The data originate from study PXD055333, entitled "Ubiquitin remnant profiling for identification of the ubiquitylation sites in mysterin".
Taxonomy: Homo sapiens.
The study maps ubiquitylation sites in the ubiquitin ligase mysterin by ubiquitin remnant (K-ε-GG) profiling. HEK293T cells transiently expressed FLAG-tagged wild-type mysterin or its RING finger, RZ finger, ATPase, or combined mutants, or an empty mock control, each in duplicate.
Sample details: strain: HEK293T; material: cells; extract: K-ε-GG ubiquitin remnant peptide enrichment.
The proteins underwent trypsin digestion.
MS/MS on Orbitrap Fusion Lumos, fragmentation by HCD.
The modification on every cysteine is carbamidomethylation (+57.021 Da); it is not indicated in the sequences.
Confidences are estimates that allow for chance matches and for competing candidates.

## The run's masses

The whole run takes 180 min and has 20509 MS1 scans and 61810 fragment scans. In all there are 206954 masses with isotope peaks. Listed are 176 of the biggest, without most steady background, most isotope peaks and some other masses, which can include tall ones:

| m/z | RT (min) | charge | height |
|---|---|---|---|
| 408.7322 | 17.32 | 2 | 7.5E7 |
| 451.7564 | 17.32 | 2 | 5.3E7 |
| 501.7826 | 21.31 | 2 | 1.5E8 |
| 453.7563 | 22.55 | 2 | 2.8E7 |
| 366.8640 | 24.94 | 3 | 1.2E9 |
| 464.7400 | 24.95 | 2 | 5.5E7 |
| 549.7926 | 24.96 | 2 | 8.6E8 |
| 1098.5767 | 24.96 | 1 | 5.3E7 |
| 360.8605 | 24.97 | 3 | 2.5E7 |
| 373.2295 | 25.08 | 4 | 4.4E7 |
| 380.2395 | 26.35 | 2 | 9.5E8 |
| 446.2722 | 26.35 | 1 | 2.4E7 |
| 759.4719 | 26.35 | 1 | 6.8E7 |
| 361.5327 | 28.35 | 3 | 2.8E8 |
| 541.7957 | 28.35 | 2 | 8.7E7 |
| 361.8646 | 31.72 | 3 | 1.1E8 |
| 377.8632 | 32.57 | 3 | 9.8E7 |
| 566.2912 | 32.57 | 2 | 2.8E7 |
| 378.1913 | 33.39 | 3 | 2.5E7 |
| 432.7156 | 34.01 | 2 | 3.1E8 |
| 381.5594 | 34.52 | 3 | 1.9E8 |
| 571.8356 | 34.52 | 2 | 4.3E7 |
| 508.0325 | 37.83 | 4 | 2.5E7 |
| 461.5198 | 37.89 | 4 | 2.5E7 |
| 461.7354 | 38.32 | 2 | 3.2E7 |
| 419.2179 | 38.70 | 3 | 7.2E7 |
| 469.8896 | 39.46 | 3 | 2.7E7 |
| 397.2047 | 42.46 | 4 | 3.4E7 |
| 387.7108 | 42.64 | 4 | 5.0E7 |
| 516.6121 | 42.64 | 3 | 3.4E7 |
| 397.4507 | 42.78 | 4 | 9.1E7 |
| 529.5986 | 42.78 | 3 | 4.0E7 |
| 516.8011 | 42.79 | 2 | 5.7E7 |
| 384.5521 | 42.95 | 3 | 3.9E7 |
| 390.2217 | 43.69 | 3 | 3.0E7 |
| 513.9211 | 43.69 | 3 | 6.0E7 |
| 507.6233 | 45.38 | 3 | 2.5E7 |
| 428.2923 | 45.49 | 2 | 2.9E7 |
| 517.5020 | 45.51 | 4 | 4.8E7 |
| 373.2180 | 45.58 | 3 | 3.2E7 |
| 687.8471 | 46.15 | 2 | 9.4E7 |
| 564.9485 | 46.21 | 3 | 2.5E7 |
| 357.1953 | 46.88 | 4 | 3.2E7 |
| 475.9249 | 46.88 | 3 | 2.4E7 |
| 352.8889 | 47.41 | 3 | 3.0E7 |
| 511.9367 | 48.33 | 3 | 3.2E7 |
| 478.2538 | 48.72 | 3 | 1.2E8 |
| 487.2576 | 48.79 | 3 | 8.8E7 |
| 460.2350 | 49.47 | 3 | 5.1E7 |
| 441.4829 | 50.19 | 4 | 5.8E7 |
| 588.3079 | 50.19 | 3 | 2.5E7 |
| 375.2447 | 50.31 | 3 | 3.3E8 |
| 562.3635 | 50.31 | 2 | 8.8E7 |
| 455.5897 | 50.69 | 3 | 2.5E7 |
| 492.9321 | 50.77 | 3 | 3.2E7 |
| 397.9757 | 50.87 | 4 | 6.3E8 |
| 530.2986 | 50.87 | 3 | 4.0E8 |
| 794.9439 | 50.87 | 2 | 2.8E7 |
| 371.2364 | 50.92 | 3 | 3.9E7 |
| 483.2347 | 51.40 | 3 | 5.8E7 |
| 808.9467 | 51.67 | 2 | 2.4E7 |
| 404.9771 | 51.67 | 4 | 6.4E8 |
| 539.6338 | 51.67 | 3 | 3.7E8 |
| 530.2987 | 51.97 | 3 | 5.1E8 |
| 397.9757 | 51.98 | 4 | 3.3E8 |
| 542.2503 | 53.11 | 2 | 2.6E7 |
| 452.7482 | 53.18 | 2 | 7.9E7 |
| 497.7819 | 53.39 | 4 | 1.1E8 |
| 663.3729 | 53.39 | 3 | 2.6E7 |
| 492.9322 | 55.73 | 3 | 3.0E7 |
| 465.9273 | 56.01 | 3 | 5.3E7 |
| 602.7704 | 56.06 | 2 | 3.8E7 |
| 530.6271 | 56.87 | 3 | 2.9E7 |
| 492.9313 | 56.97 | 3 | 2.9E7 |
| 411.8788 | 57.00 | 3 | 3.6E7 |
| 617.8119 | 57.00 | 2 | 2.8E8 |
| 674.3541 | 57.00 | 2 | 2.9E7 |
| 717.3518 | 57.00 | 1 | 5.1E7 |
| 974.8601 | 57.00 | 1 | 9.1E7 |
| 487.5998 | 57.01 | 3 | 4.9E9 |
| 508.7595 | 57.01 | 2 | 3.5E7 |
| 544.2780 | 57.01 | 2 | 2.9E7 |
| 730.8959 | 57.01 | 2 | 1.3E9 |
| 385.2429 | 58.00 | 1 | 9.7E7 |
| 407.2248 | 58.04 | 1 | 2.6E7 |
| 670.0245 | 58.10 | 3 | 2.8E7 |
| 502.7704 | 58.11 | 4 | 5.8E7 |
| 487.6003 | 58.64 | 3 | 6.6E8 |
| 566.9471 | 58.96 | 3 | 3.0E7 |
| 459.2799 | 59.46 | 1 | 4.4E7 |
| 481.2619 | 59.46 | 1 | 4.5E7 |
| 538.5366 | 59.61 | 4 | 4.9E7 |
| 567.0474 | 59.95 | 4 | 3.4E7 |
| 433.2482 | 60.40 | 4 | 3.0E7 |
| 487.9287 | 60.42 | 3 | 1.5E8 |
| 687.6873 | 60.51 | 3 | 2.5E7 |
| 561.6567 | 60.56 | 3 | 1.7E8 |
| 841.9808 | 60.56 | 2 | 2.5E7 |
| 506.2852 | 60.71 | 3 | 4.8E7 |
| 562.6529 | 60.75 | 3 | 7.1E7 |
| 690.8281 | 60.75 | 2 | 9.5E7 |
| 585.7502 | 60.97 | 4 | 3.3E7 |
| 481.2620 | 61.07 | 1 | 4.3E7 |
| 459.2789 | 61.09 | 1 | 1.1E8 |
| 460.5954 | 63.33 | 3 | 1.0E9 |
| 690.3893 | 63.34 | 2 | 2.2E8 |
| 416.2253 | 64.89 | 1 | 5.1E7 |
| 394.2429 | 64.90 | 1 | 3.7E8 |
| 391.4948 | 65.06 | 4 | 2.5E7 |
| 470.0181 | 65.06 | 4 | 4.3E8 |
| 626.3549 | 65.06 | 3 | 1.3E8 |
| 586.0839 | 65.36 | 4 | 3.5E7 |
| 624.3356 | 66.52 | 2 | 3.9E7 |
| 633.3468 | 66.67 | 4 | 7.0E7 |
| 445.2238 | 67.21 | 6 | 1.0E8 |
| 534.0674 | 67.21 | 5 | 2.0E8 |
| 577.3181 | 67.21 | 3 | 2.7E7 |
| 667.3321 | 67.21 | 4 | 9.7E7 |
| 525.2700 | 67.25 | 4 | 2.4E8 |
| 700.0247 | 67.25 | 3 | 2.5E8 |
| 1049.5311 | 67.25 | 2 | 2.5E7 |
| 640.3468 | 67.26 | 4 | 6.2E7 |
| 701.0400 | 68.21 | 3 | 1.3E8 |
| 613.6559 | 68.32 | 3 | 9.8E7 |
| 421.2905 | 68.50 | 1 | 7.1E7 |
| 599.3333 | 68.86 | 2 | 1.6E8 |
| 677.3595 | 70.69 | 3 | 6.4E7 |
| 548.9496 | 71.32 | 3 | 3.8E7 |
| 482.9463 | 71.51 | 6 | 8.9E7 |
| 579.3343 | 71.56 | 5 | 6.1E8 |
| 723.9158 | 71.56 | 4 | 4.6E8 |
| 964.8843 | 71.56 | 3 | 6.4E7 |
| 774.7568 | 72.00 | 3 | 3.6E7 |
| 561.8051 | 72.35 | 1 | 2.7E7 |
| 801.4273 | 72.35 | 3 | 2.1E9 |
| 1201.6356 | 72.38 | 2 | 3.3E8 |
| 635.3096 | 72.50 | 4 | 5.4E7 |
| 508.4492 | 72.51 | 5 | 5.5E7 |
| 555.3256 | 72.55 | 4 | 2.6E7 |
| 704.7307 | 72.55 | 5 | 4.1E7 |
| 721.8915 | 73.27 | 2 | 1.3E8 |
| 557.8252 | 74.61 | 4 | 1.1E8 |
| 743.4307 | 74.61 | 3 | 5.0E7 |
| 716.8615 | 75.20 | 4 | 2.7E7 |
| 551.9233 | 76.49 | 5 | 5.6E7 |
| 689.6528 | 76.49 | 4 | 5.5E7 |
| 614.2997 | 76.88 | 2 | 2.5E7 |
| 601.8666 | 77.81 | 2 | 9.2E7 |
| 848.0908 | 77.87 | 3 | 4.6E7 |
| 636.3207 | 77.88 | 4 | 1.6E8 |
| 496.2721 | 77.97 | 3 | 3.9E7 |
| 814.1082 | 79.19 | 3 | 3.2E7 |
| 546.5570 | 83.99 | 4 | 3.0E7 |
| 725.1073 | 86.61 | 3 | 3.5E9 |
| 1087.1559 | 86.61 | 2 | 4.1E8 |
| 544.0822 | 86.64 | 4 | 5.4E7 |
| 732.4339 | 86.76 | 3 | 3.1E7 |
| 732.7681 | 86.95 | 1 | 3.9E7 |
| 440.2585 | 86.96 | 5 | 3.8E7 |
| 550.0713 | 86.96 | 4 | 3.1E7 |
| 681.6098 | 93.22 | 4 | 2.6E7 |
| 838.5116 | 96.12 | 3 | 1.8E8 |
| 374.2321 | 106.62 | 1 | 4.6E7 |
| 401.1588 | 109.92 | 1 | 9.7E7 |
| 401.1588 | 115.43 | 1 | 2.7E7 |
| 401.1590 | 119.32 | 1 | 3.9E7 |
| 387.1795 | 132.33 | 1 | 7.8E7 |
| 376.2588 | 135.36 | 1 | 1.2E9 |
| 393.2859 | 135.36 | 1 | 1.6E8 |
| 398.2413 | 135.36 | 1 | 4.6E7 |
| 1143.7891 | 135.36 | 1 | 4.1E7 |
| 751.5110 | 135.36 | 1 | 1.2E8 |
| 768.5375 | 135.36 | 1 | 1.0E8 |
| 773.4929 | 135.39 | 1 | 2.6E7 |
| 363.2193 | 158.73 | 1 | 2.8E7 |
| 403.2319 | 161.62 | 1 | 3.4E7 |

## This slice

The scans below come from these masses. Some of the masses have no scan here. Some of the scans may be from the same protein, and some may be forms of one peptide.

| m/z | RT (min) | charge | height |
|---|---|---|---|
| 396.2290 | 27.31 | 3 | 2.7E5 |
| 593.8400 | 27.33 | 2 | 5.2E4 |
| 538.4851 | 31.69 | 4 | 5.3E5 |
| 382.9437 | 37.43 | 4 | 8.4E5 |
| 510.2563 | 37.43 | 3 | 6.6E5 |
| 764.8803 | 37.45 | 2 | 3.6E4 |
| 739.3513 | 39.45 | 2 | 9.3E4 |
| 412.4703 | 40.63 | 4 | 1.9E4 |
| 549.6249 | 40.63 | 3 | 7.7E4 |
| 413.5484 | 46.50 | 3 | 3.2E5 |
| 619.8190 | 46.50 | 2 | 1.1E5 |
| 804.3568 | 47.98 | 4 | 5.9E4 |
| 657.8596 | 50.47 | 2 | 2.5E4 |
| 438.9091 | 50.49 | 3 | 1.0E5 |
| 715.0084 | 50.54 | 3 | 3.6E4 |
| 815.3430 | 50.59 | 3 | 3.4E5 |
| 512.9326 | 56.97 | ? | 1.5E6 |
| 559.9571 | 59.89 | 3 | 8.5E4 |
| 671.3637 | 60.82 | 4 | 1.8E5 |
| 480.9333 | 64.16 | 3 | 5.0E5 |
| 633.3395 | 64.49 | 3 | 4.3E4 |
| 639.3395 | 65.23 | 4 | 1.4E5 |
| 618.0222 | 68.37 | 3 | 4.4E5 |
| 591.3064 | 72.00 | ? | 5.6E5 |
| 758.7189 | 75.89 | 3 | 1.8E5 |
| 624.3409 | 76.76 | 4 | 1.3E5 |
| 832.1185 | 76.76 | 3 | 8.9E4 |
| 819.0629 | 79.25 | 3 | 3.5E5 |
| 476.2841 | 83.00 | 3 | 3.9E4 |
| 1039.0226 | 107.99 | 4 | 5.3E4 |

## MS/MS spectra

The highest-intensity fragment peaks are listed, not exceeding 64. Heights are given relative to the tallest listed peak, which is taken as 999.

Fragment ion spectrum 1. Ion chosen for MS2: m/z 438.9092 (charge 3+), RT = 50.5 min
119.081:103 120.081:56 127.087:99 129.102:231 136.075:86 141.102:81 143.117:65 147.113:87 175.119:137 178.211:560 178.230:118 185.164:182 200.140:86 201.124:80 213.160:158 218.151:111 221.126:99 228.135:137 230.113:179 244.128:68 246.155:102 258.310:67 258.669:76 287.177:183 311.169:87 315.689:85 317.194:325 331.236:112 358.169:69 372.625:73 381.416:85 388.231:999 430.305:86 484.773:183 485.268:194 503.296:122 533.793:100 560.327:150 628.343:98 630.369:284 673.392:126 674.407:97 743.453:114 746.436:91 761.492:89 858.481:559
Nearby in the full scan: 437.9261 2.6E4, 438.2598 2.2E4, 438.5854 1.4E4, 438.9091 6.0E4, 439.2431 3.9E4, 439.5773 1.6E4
Fragment assignments:
388.23 y(4)
858.48 y(7)
317.19 y(3)
630.37 y(5)
484.77 y(8)-18(2+)
230.11 int. TQ
175.12 y(1)
228.14 b(3)
743.45 y(6)
246.16 y(2)
311.17 b(4)-18
200.14 a(3)
315.69 y(5)(2+)
Candidate: GGLTQDLK[GG]AAAR
Est. probability: 99%
Alternatives: n/a
From: Cytochrome c oxidase assembly factor 7 (COA7, Q96BR5)

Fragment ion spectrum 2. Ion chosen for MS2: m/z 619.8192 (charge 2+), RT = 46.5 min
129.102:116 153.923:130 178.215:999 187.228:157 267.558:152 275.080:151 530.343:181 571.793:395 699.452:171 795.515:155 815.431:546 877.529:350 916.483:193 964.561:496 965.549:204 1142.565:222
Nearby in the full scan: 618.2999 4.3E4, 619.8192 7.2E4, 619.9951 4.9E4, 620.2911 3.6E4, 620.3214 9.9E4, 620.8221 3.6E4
Fragment assignments:
964.56 y(7)
877.53 y(6)
530.34 y(3)
275.08 b(2)
Candidate: NCSSFLIK[GG]R
Est. probability: 90%
Alternatives: n/a
From: Large ribosomal subunit protein eL28 (RPL28, P46779)

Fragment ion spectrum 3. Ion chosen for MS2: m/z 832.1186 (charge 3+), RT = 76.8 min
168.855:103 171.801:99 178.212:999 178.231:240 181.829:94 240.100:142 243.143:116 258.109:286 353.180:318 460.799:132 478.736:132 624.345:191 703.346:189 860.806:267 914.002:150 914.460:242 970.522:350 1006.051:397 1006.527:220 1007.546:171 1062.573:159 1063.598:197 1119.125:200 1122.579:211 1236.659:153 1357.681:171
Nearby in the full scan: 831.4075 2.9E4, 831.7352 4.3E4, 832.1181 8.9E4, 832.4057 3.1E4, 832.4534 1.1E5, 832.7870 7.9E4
Fragment assignments:
1006.05 y(16)(2+)
970.52 y(15)(2+)
353.18 b(3)-18
258.11 b(2)
1119.13 y(18)(2+)
703.35 y(5)
1357.68 y(11)
1007.55 b(8)-17
1062.57 y(17)(2+)
240.10 b(2)-18
Candidate: EQLLALK[GG]NLAQLNDIHQQYK
Est. probability: 90%
Alternatives: n/a
From: Coiled-coil domain-containing protein 134 (CCDC134, Q9H6E4)

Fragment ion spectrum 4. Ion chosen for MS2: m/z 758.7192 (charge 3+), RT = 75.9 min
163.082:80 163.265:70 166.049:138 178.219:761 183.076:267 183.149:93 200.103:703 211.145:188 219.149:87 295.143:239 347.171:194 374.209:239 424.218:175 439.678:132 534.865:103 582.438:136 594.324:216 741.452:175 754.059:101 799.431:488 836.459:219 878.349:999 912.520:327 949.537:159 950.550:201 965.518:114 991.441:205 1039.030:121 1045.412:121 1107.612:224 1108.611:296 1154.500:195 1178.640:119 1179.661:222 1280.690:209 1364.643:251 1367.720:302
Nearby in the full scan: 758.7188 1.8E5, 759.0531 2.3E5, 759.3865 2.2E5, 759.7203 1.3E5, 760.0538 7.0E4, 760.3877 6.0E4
Fragment assignments:
200.10 b(2)
1108.61 y(9) iso1
183.08 b(2)-17
1107.61 y(9)
836.46 y(6)
594.32 y(5)
347.17 b(3)
424.22 y(3)
949.54 y(7)
1178.64 y(10)
Candidate: AQFFVEDASTASALK[GG]AVNYK
Est. probability: 90%
Alternatives: n/a
From: Nuclear RNA export factor 1 (NXF1, Q9UBU9)

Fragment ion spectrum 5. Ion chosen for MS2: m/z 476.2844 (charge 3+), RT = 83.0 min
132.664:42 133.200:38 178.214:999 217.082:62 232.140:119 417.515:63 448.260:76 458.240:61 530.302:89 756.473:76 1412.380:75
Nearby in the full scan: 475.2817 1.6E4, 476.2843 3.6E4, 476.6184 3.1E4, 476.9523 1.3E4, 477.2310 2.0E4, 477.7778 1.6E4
Fragment assignments:
530.30 y(5)
756.47 y(7)
217.08 b(2)
Candidate: DTVLK[GG]LLLNGAR
Est. probability: 90%
Alternatives: n/a
From: E3 ubiquitin-protein ligase HUWE1 (HUWE1, Q7Z6Z7)

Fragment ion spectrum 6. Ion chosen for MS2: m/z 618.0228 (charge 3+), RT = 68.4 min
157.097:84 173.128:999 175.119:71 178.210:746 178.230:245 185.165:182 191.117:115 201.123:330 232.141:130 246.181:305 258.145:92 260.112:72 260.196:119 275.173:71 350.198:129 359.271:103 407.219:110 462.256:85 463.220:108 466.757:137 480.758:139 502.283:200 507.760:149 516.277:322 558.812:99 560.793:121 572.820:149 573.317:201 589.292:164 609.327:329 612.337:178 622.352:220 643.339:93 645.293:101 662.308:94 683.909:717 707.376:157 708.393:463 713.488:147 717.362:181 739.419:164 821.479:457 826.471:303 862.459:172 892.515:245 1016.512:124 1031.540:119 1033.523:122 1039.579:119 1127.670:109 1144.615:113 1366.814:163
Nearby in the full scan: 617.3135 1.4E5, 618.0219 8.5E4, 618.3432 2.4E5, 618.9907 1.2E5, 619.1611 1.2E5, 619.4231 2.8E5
Fragment assignments:
173.13 a(2)
683.91 y(13)(2+)
201.12 b(2)
826.47 y(16)(2+)
612.34 precursor-17(3+)
739.42 y(14)-18(2+)
1366.81 y(13)
707.38 b(8)-18
713.49 y(7)
260.20 y(2)
1127.67 y(10)
359.27 y(3)
258.15 b(3)
Candidate: TVGVEPAADGK[GG]GVVVVIK
Est. probability: 90%
Alternatives: n/a
From: Large ribosomal subunit protein eL28 (RPL28, P46779)
Further peaks fit a co-eluting peptide: KKGTHFNFAIVFTDVK [z=3] - y(2) 246.18, y(4) 462.26, y(5) 609.33, y(6) 708.39, y(7) 821.48, y(8) 892.52, b(9) 1031.54, y(9) 1039.58

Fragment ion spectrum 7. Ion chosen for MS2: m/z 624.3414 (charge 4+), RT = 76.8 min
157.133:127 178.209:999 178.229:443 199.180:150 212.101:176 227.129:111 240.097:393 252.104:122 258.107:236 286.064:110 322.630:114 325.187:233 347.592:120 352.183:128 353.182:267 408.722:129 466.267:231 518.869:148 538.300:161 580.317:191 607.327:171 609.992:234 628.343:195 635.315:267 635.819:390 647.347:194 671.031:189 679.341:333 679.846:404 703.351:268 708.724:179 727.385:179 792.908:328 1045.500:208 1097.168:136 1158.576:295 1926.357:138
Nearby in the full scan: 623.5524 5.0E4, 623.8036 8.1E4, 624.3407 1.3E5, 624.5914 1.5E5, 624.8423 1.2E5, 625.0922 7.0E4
Fragment assignments:
679.85 y(11)(2+) iso1
240.10 b(2)-18
635.82 y(10)-17(2+) iso1
679.34 y(11)(2+)
792.91 y(13)(2+)
1158.58 y(9)
703.35 y(5)
353.18 b(3)-18
635.32 y(10)-17(2+)
258.11 b(2)
466.27 b(4)-18
1045.50 y(8)
647.35 y(15)(3+)
671.03 y(16)(3+)
727.39 y(12)-17(2+)
708.72 y(17)(3+)
408.72 y(6)(2+)
352.18 y(5)(2+)
Candidate: EQLLALK[GG]NLAQLNDIHQQYK
Est. probability: 99%
Alternatives: n/a
From: Coiled-coil domain-containing protein 134 (CCDC134, Q9H6E4)

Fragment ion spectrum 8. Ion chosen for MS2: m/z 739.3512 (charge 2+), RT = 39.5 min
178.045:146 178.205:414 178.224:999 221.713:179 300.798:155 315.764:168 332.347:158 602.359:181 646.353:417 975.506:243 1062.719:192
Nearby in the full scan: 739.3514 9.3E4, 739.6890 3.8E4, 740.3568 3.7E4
Fragment assignments:
646.35 y(5)
975.51 y(8)
Candidate: AAMDNSEIAGEK[GG]K
Est. probability: 45%
Alternatives: AAMDNSEIAGEKK[GG] (10%); something else (45%)
The site of the modification is ambiguous.
From: MICOS complex subunit MIC60 (IMMT, Q16891), if the peptide is right

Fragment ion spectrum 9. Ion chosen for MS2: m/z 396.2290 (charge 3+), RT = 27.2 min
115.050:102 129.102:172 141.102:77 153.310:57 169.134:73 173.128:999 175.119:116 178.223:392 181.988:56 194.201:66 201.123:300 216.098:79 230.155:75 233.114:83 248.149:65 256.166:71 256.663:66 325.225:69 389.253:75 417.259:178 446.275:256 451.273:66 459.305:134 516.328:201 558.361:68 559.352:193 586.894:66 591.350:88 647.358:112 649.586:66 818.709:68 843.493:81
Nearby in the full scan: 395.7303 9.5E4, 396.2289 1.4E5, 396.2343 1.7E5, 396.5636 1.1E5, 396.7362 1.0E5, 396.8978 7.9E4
Fragment assignments:
516.33 y(3)
417.26 y(2)
175.12 y(1)
647.36 y(4)
843.49 y(6)
216.10 b(2)
Candidate: SQKPVMVK[GG]R
Est. probability: 99%
Alternatives: n/a
From: Large ribosomal subunit protein eL28 (RPL28, P46779)

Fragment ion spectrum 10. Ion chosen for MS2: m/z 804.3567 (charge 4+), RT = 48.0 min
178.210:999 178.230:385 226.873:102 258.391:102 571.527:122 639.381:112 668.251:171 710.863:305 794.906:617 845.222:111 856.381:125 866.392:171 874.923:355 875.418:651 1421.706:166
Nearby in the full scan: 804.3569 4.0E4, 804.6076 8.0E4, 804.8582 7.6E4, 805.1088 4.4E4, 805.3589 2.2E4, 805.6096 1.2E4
Fragment assignments:
875.42 y(15)(2+) iso1
794.91 y(14)(2+)
874.92 y(15)(2+)
710.86 y(12)(2+)
866.39 y(15)-17(2+)
Candidate: GGAGNTSTSCGDSNSICPAPSTMSKAEEAK[GG]K
Est. probability: 30%
Alternatives: GGAGNTSTSCGDSNSICPAPSTMSK[GG]AEEAKK (20%); GGAGNTSTSCGDSNSICPAPSTMSKAEEAKK[GG] (5%); something else (45%)
The site of the modification is ambiguous.
From: Ribose-5-phosphate isomerase (RPIA, P49247), if the peptide is right

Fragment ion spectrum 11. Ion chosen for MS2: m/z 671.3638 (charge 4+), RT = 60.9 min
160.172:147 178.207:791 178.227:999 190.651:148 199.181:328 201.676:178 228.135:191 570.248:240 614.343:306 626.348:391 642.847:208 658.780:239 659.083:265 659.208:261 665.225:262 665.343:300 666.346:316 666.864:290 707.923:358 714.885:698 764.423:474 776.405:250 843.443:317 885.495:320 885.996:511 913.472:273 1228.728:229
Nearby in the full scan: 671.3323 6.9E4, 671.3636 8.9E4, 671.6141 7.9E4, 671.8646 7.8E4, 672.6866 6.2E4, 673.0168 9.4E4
Fragment assignments:
714.89 y(12)(2+)
886.00 y(14)(2+) iso1
764.42 y(13)(2+)
885.50 y(14)(2+)
614.34 y(15)(3+)
665.34 y(11)(2+)
666.86 precursor-18(4+)
913.47 b(9)
776.41 y(20)(3+)
Candidate: KVQAAQSEAK[GG]VVSQYHELVVQAR
Est. probability: 80%
Alternatives: K[GG]VQAAQSEAKVVSQYHELVVQAR (10%)
The site of the modification is ambiguous.
From: MICOS complex subunit MIC60 (IMMT, Q16891)

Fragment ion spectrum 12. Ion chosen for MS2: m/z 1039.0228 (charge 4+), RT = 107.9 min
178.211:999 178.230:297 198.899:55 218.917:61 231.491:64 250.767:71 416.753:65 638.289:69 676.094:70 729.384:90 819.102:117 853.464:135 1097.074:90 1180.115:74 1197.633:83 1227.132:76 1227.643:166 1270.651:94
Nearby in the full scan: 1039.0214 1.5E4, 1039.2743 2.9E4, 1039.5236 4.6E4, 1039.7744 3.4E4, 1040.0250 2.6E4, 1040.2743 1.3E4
Fragment assignments:
1227.64 y(22)(2+) iso1
853.46 y(15)(2+)
1270.65 y(23)(2+)
1097.07 y(20)(2+)
729.38 b(6)
1227.13 y(22)(2+)
Candidate: NSVK[GG]SVPVSAGGEGETSPYSLEASPLGQLMNMLSHPVIR
Est. probability: 60%
Alternatives: something else (40%)
From: E3 ubiquitin-protein ligase HUWE1 (HUWE1, Q7Z6Z7), if the peptide is right

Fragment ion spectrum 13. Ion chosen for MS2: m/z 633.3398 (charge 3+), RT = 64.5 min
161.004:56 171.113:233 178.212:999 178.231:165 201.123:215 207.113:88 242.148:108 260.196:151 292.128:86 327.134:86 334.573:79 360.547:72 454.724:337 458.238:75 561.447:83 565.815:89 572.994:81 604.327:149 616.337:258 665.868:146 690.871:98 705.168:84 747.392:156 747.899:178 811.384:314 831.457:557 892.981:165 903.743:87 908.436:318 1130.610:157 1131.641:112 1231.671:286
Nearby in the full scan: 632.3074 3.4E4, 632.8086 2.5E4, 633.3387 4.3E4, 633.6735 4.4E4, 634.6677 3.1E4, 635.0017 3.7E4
Fragment assignments:
831.46 y(8)
811.38 b(15)-17(2+)
1231.67 y(11)
616.34 y(11)(2+)
171.11 b(2)
201.12 int. VT
747.90 y(13)(2+) iso1
1130.61 y(10)
747.39 y(13)(2+)
260.20 y(2)
604.33 y(5)
665.87 y(12)(2+)
242.15 b(3)
565.82 y(10)(2+)
292.13 int. GAY
327.13 int. YY
Candidate: LGAYYVTGK[GG]GGLTQDLK
Est. probability: 99%
Alternatives: n/a
From: Cytochrome c oxidase assembly factor 7 (COA7, Q96BR5)

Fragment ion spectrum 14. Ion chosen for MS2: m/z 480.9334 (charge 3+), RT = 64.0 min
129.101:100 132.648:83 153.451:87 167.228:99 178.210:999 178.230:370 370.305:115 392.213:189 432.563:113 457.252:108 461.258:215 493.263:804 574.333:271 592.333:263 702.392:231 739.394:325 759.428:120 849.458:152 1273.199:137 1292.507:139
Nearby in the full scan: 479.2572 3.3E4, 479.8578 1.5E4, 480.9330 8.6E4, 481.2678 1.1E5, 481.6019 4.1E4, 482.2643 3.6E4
Fragment assignments:
493.26 y(5)
739.39 y(7)
574.33 b(4)
592.33 y(6)
702.39 b(5)
461.26 b(3)
392.21 y(4)
849.46 b(6)
457.25 y(11)(3+)
129.10 y(1)-18
Candidate: AK[GG]FLQFVTGTSK
Est. probability: 99%
Alternatives: n/a
From: E3 ubiquitin-protein ligase HUWE1 (HUWE1, Q7Z6Z7)

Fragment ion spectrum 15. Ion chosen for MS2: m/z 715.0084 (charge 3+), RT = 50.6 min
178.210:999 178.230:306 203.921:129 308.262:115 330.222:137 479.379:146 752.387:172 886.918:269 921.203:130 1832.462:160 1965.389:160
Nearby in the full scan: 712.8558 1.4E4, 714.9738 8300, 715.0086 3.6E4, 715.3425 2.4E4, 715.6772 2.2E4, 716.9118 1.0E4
Fragment assignments:
886.92 y(15)(2+)
752.39 y(7)
Candidate: AGK[GG]YLEHGEYEGNLYGTK
Est. probability: 60%
Alternatives: something else (40%)
From: Protein PALS2 (PALS2, Q9NZW5), if the peptide is right

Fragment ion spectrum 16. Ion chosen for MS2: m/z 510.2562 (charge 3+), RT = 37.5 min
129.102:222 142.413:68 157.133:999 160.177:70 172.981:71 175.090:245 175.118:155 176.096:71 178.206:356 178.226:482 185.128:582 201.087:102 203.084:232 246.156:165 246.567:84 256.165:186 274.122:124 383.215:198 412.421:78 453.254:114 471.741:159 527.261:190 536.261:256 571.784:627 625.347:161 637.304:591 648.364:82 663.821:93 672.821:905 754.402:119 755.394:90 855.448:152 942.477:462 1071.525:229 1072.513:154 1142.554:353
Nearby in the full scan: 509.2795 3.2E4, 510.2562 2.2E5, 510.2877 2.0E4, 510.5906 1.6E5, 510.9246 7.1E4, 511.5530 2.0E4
Fragment assignments:
157.13 a(2)
672.82 y(11)(2+)
571.78 y(9)(2+)
637.30 y(10)(2+)
185.13 b(2)
942.48 y(7)
1142.55 y(9)
536.26 y(8)(2+)
175.09 int. AM-28
203.08 int. AM
1071.53 y(8)
383.22 y(3)
527.26 y(8)-18(2+)
256.17 b(3)
246.16 y(2)
625.35 y(4)
471.74 y(7)(2+)
175.12 y(1)
855.45 y(6)
274.12 int. AMA
754.40 y(5)
201.09 int. AE
663.82 y(11)-18(2+)
Candidate: ALAMAESTEK[GG]HAR
Est. probability: 99%
Alternatives: n/a
From: E3 ubiquitin-protein ligase HUWE1 (HUWE1, Q7Z6Z7)

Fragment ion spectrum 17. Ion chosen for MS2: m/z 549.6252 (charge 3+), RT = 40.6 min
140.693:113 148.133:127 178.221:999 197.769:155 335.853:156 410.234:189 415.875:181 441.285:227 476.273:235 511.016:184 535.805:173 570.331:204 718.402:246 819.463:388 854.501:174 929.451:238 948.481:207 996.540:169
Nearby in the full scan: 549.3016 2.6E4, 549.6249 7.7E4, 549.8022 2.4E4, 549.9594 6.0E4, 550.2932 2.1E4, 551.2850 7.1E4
Fragment assignments:
819.46 y(6)
718.40 y(5)
929.45 b(8)
476.27 y(4)
441.29 b(4)
570.33 b(5)
410.23 y(6)(2+)
Candidate: KQLAEEETK[GG]ITDK
Est. probability: 90%
Alternatives: n/a
From: E3 ubiquitin-protein ligase HUWE1 (HUWE1, Q7Z6Z7)

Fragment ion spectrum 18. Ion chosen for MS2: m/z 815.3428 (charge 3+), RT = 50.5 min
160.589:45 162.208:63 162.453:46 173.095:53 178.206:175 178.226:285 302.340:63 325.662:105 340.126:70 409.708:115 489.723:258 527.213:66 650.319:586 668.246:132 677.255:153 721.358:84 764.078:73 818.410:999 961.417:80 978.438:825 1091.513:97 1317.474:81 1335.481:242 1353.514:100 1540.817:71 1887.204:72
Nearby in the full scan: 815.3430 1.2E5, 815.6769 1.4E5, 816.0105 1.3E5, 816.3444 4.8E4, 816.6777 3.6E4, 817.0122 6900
Fragment assignments:
818.41 y(8)
978.44 y(9)
650.32 y(6)
489.72 y(9)(2+)
1335.48 b(15)-18
409.71 y(8)(2+)
325.66 y(6)(2+)
1091.51 y(10)
721.36 y(7)
961.42 y(9)-17
340.13 b(5)-17
Candidate: GGAGNTSTSCGDSNSICPAPSTMSK
Est. probability: 60%
Alternatives: something else (40%)
From: Ribose-5-phosphate isomerase (RPIA, P49247), if the peptide is right

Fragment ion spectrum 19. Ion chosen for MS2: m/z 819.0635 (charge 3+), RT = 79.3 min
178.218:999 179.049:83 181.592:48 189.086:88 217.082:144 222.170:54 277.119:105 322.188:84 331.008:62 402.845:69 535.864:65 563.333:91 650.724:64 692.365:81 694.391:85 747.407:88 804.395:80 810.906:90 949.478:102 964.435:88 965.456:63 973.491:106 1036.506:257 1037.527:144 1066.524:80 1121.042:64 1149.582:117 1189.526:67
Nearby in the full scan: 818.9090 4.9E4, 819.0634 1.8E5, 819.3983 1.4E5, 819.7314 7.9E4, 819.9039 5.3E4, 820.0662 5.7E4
Fragment assignments:
1036.51 y(8)
217.08 b(2)
1037.53 y(16)-18(2+)
1149.58 y(9)
973.49 y(15)-17(2+)
949.48 y(7)
563.33 y(4)
189.09 a(2)
322.19 y(2)
692.37 y(5)
804.40 y(12)(2+)
Candidate: SEFEQNLSEK[GG]LSEQELQFR
Est. probability: 90%
Alternatives: n/a
From: MICOS complex subunit MIC60 (IMMT, Q16891)

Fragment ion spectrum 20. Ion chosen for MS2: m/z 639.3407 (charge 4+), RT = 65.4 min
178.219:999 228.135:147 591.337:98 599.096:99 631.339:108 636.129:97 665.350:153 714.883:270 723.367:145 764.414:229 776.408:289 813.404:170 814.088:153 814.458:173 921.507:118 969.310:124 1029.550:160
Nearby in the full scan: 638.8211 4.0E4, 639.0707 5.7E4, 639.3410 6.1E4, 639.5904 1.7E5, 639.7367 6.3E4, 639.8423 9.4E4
Fragment assignments:
776.41 y(20)(3+)
714.88 y(12)(2+)
764.41 y(13)(2+)
665.35 y(11)(2+)
228.14 b(2)
Candidate: VQAAQSEAK[GG]VVSQYHELVVQAR
Est. probability: 60%
Alternatives: something else (40%)
From: MICOS complex subunit MIC60 (IMMT, Q16891), if the peptide is right

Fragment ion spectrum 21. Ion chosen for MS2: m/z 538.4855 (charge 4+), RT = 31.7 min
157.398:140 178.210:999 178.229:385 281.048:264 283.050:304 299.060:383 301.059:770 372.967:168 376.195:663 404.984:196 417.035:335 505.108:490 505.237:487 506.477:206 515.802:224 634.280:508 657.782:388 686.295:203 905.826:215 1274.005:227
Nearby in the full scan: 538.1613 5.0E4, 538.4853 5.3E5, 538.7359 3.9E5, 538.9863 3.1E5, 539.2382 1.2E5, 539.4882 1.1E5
Fragment assignments:
376.20 y(4)
634.28 y(6)
505.24 y(5)
657.78 b(11)-18(2+)
686.30 b(12)-18(2+)
Candidate: EK[GG]EGSRGEEDTGQEEGGSR
Est. probability: 60%
Alternatives: something else (40%)
From: E3 ubiquitin-protein ligase HUWE1 (HUWE1, Q7Z6Z7), if the peptide is right

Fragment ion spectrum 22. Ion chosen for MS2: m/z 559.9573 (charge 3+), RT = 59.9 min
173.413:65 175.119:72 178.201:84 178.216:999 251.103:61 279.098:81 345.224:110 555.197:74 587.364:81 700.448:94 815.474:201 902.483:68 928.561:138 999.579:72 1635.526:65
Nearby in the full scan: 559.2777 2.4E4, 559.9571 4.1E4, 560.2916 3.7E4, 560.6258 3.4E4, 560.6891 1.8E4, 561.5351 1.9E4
Fragment assignments:
815.47 y(6)
928.56 y(7)
345.22 y(3)
700.45 y(5)
279.10 b(2)
587.36 y(4)
175.12 y(1)
251.10 a(2)
Candidate: YDGSQQALDLK[GG]GLR
Est. probability: 99%
Alternatives: n/a
From: Nuclear RNA export factor 1 (NXF1, Q9UBU9)

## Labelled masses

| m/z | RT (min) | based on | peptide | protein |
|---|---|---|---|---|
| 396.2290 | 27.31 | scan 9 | SQKPVMVK[GG]R | RPL28 |
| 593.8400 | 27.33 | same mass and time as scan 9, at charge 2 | SQKPVMVK[GG]R | RPL28 |
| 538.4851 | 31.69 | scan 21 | EK[GG]EGSRGEEDTGQEEGGSR (uncertain) | HUWE1, if the peptide is right |
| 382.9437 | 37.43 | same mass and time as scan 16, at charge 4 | ALAMAESTEK[GG]HAR | HUWE1 |
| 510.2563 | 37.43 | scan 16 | ALAMAESTEK[GG]HAR | HUWE1 |
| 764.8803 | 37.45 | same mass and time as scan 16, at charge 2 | ALAMAESTEK[GG]HAR | HUWE1 |
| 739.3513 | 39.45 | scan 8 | AAMDNSEIAGEK[GG]K (only a guess) | IMMT, if the peptide is right |
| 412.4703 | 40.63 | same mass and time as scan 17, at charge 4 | KQLAEEETK[GG]ITDK | HUWE1 |
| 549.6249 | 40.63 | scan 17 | KQLAEEETK[GG]ITDK | HUWE1 |
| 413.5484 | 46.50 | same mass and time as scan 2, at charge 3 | NCSSFLIK[GG]R | RPL28 |
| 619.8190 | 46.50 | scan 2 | NCSSFLIK[GG]R | RPL28 |
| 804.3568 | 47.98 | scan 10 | GGAGNTSTSCGDSNSICPAPSTMSKAEEAK[GG]K (only a guess) | RPIA, if the peptide is right |
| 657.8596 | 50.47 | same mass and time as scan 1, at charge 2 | GGLTQDLK[GG]AAAR | COA7 |
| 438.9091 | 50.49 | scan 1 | GGLTQDLK[GG]AAAR | COA7 |
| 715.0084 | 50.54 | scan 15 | AGK[GG]YLEHGEYEGNLYGTK (uncertain) | PALS2, if the peptide is right |
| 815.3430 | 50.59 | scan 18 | GGAGNTSTSCGDSNSICPAPSTMSK (uncertain) | RPIA, if the peptide is right |
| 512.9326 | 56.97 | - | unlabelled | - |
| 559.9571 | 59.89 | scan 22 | YDGSQQALDLK[GG]GLR | NXF1 |
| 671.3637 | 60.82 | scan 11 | KVQAAQSEAK[GG]VVSQYHELVVQAR (site uncertain) | IMMT |
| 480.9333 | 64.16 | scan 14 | AK[GG]FLQFVTGTSK | HUWE1 |
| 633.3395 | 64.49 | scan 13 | LGAYYVTGK[GG]GGLTQDLK | COA7 |
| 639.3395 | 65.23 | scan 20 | VQAAQSEAK[GG]VVSQYHELVVQAR (uncertain) | IMMT, if the peptide is right |
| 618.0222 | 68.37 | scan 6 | TVGVEPAADGK[GG]GVVVVIK | RPL28 |
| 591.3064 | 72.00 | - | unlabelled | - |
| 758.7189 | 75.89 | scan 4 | AQFFVEDASTASALK[GG]AVNYK | NXF1 |
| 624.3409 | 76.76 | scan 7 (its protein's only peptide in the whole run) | EQLLALK[GG]NLAQLNDIHQQYK | CCDC134 (rests on one peptide) |
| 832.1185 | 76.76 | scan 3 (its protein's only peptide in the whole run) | EQLLALK[GG]NLAQLNDIHQQYK | CCDC134 (rests on one peptide) |
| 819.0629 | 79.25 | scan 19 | SEFEQNLSEK[GG]LSEQELQFR | IMMT |
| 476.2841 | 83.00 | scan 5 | DTVLK[GG]LLLNGAR | HUWE1 |
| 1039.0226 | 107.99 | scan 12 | NSVK[GG]SVPVSAGGEGETSPYSLEASPLGQLMNMLSHPVIR (uncertain) | HUWE1, if the peptide is right |

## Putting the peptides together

- Scans 1 and 13: 2 peptides of Cytochrome c oxidase assembly factor 7 (COA7, Q96BR5). These scans cover residues 74-94 of its 231 residues.
- Scans 2, 6 and 9: 3 peptides of Large ribosomal subunit protein eL28 (RPL28, P46779). These scans cover residues 12-20, 48-65 and 120-128 of its 137 residues.
- Scans 4 and 22: 2 peptides of Nuclear RNA export factor 1 (NXF1, Q9UBU9). These scans cover residues 159-178 and 220-233 of its 619 residues.
- Scans 5, 14, 16 and 17: 4 peptides of E3 ubiquitin-protein ligase HUWE1 (HUWE1, Q7Z6Z7). These scans cover residues 2163-2175, 2695-2707, 3617-3628 and 4294-4305 of its 4374 residues. Scans 12 and 21 may belong here too.
- Scans 11 and 19: 2 peptides of MICOS complex subunit MIC60 (IMMT, Q16891). These scans cover residues 344-366 and 507-525 of its 758 residues. Scans 8 and 20 may belong here too.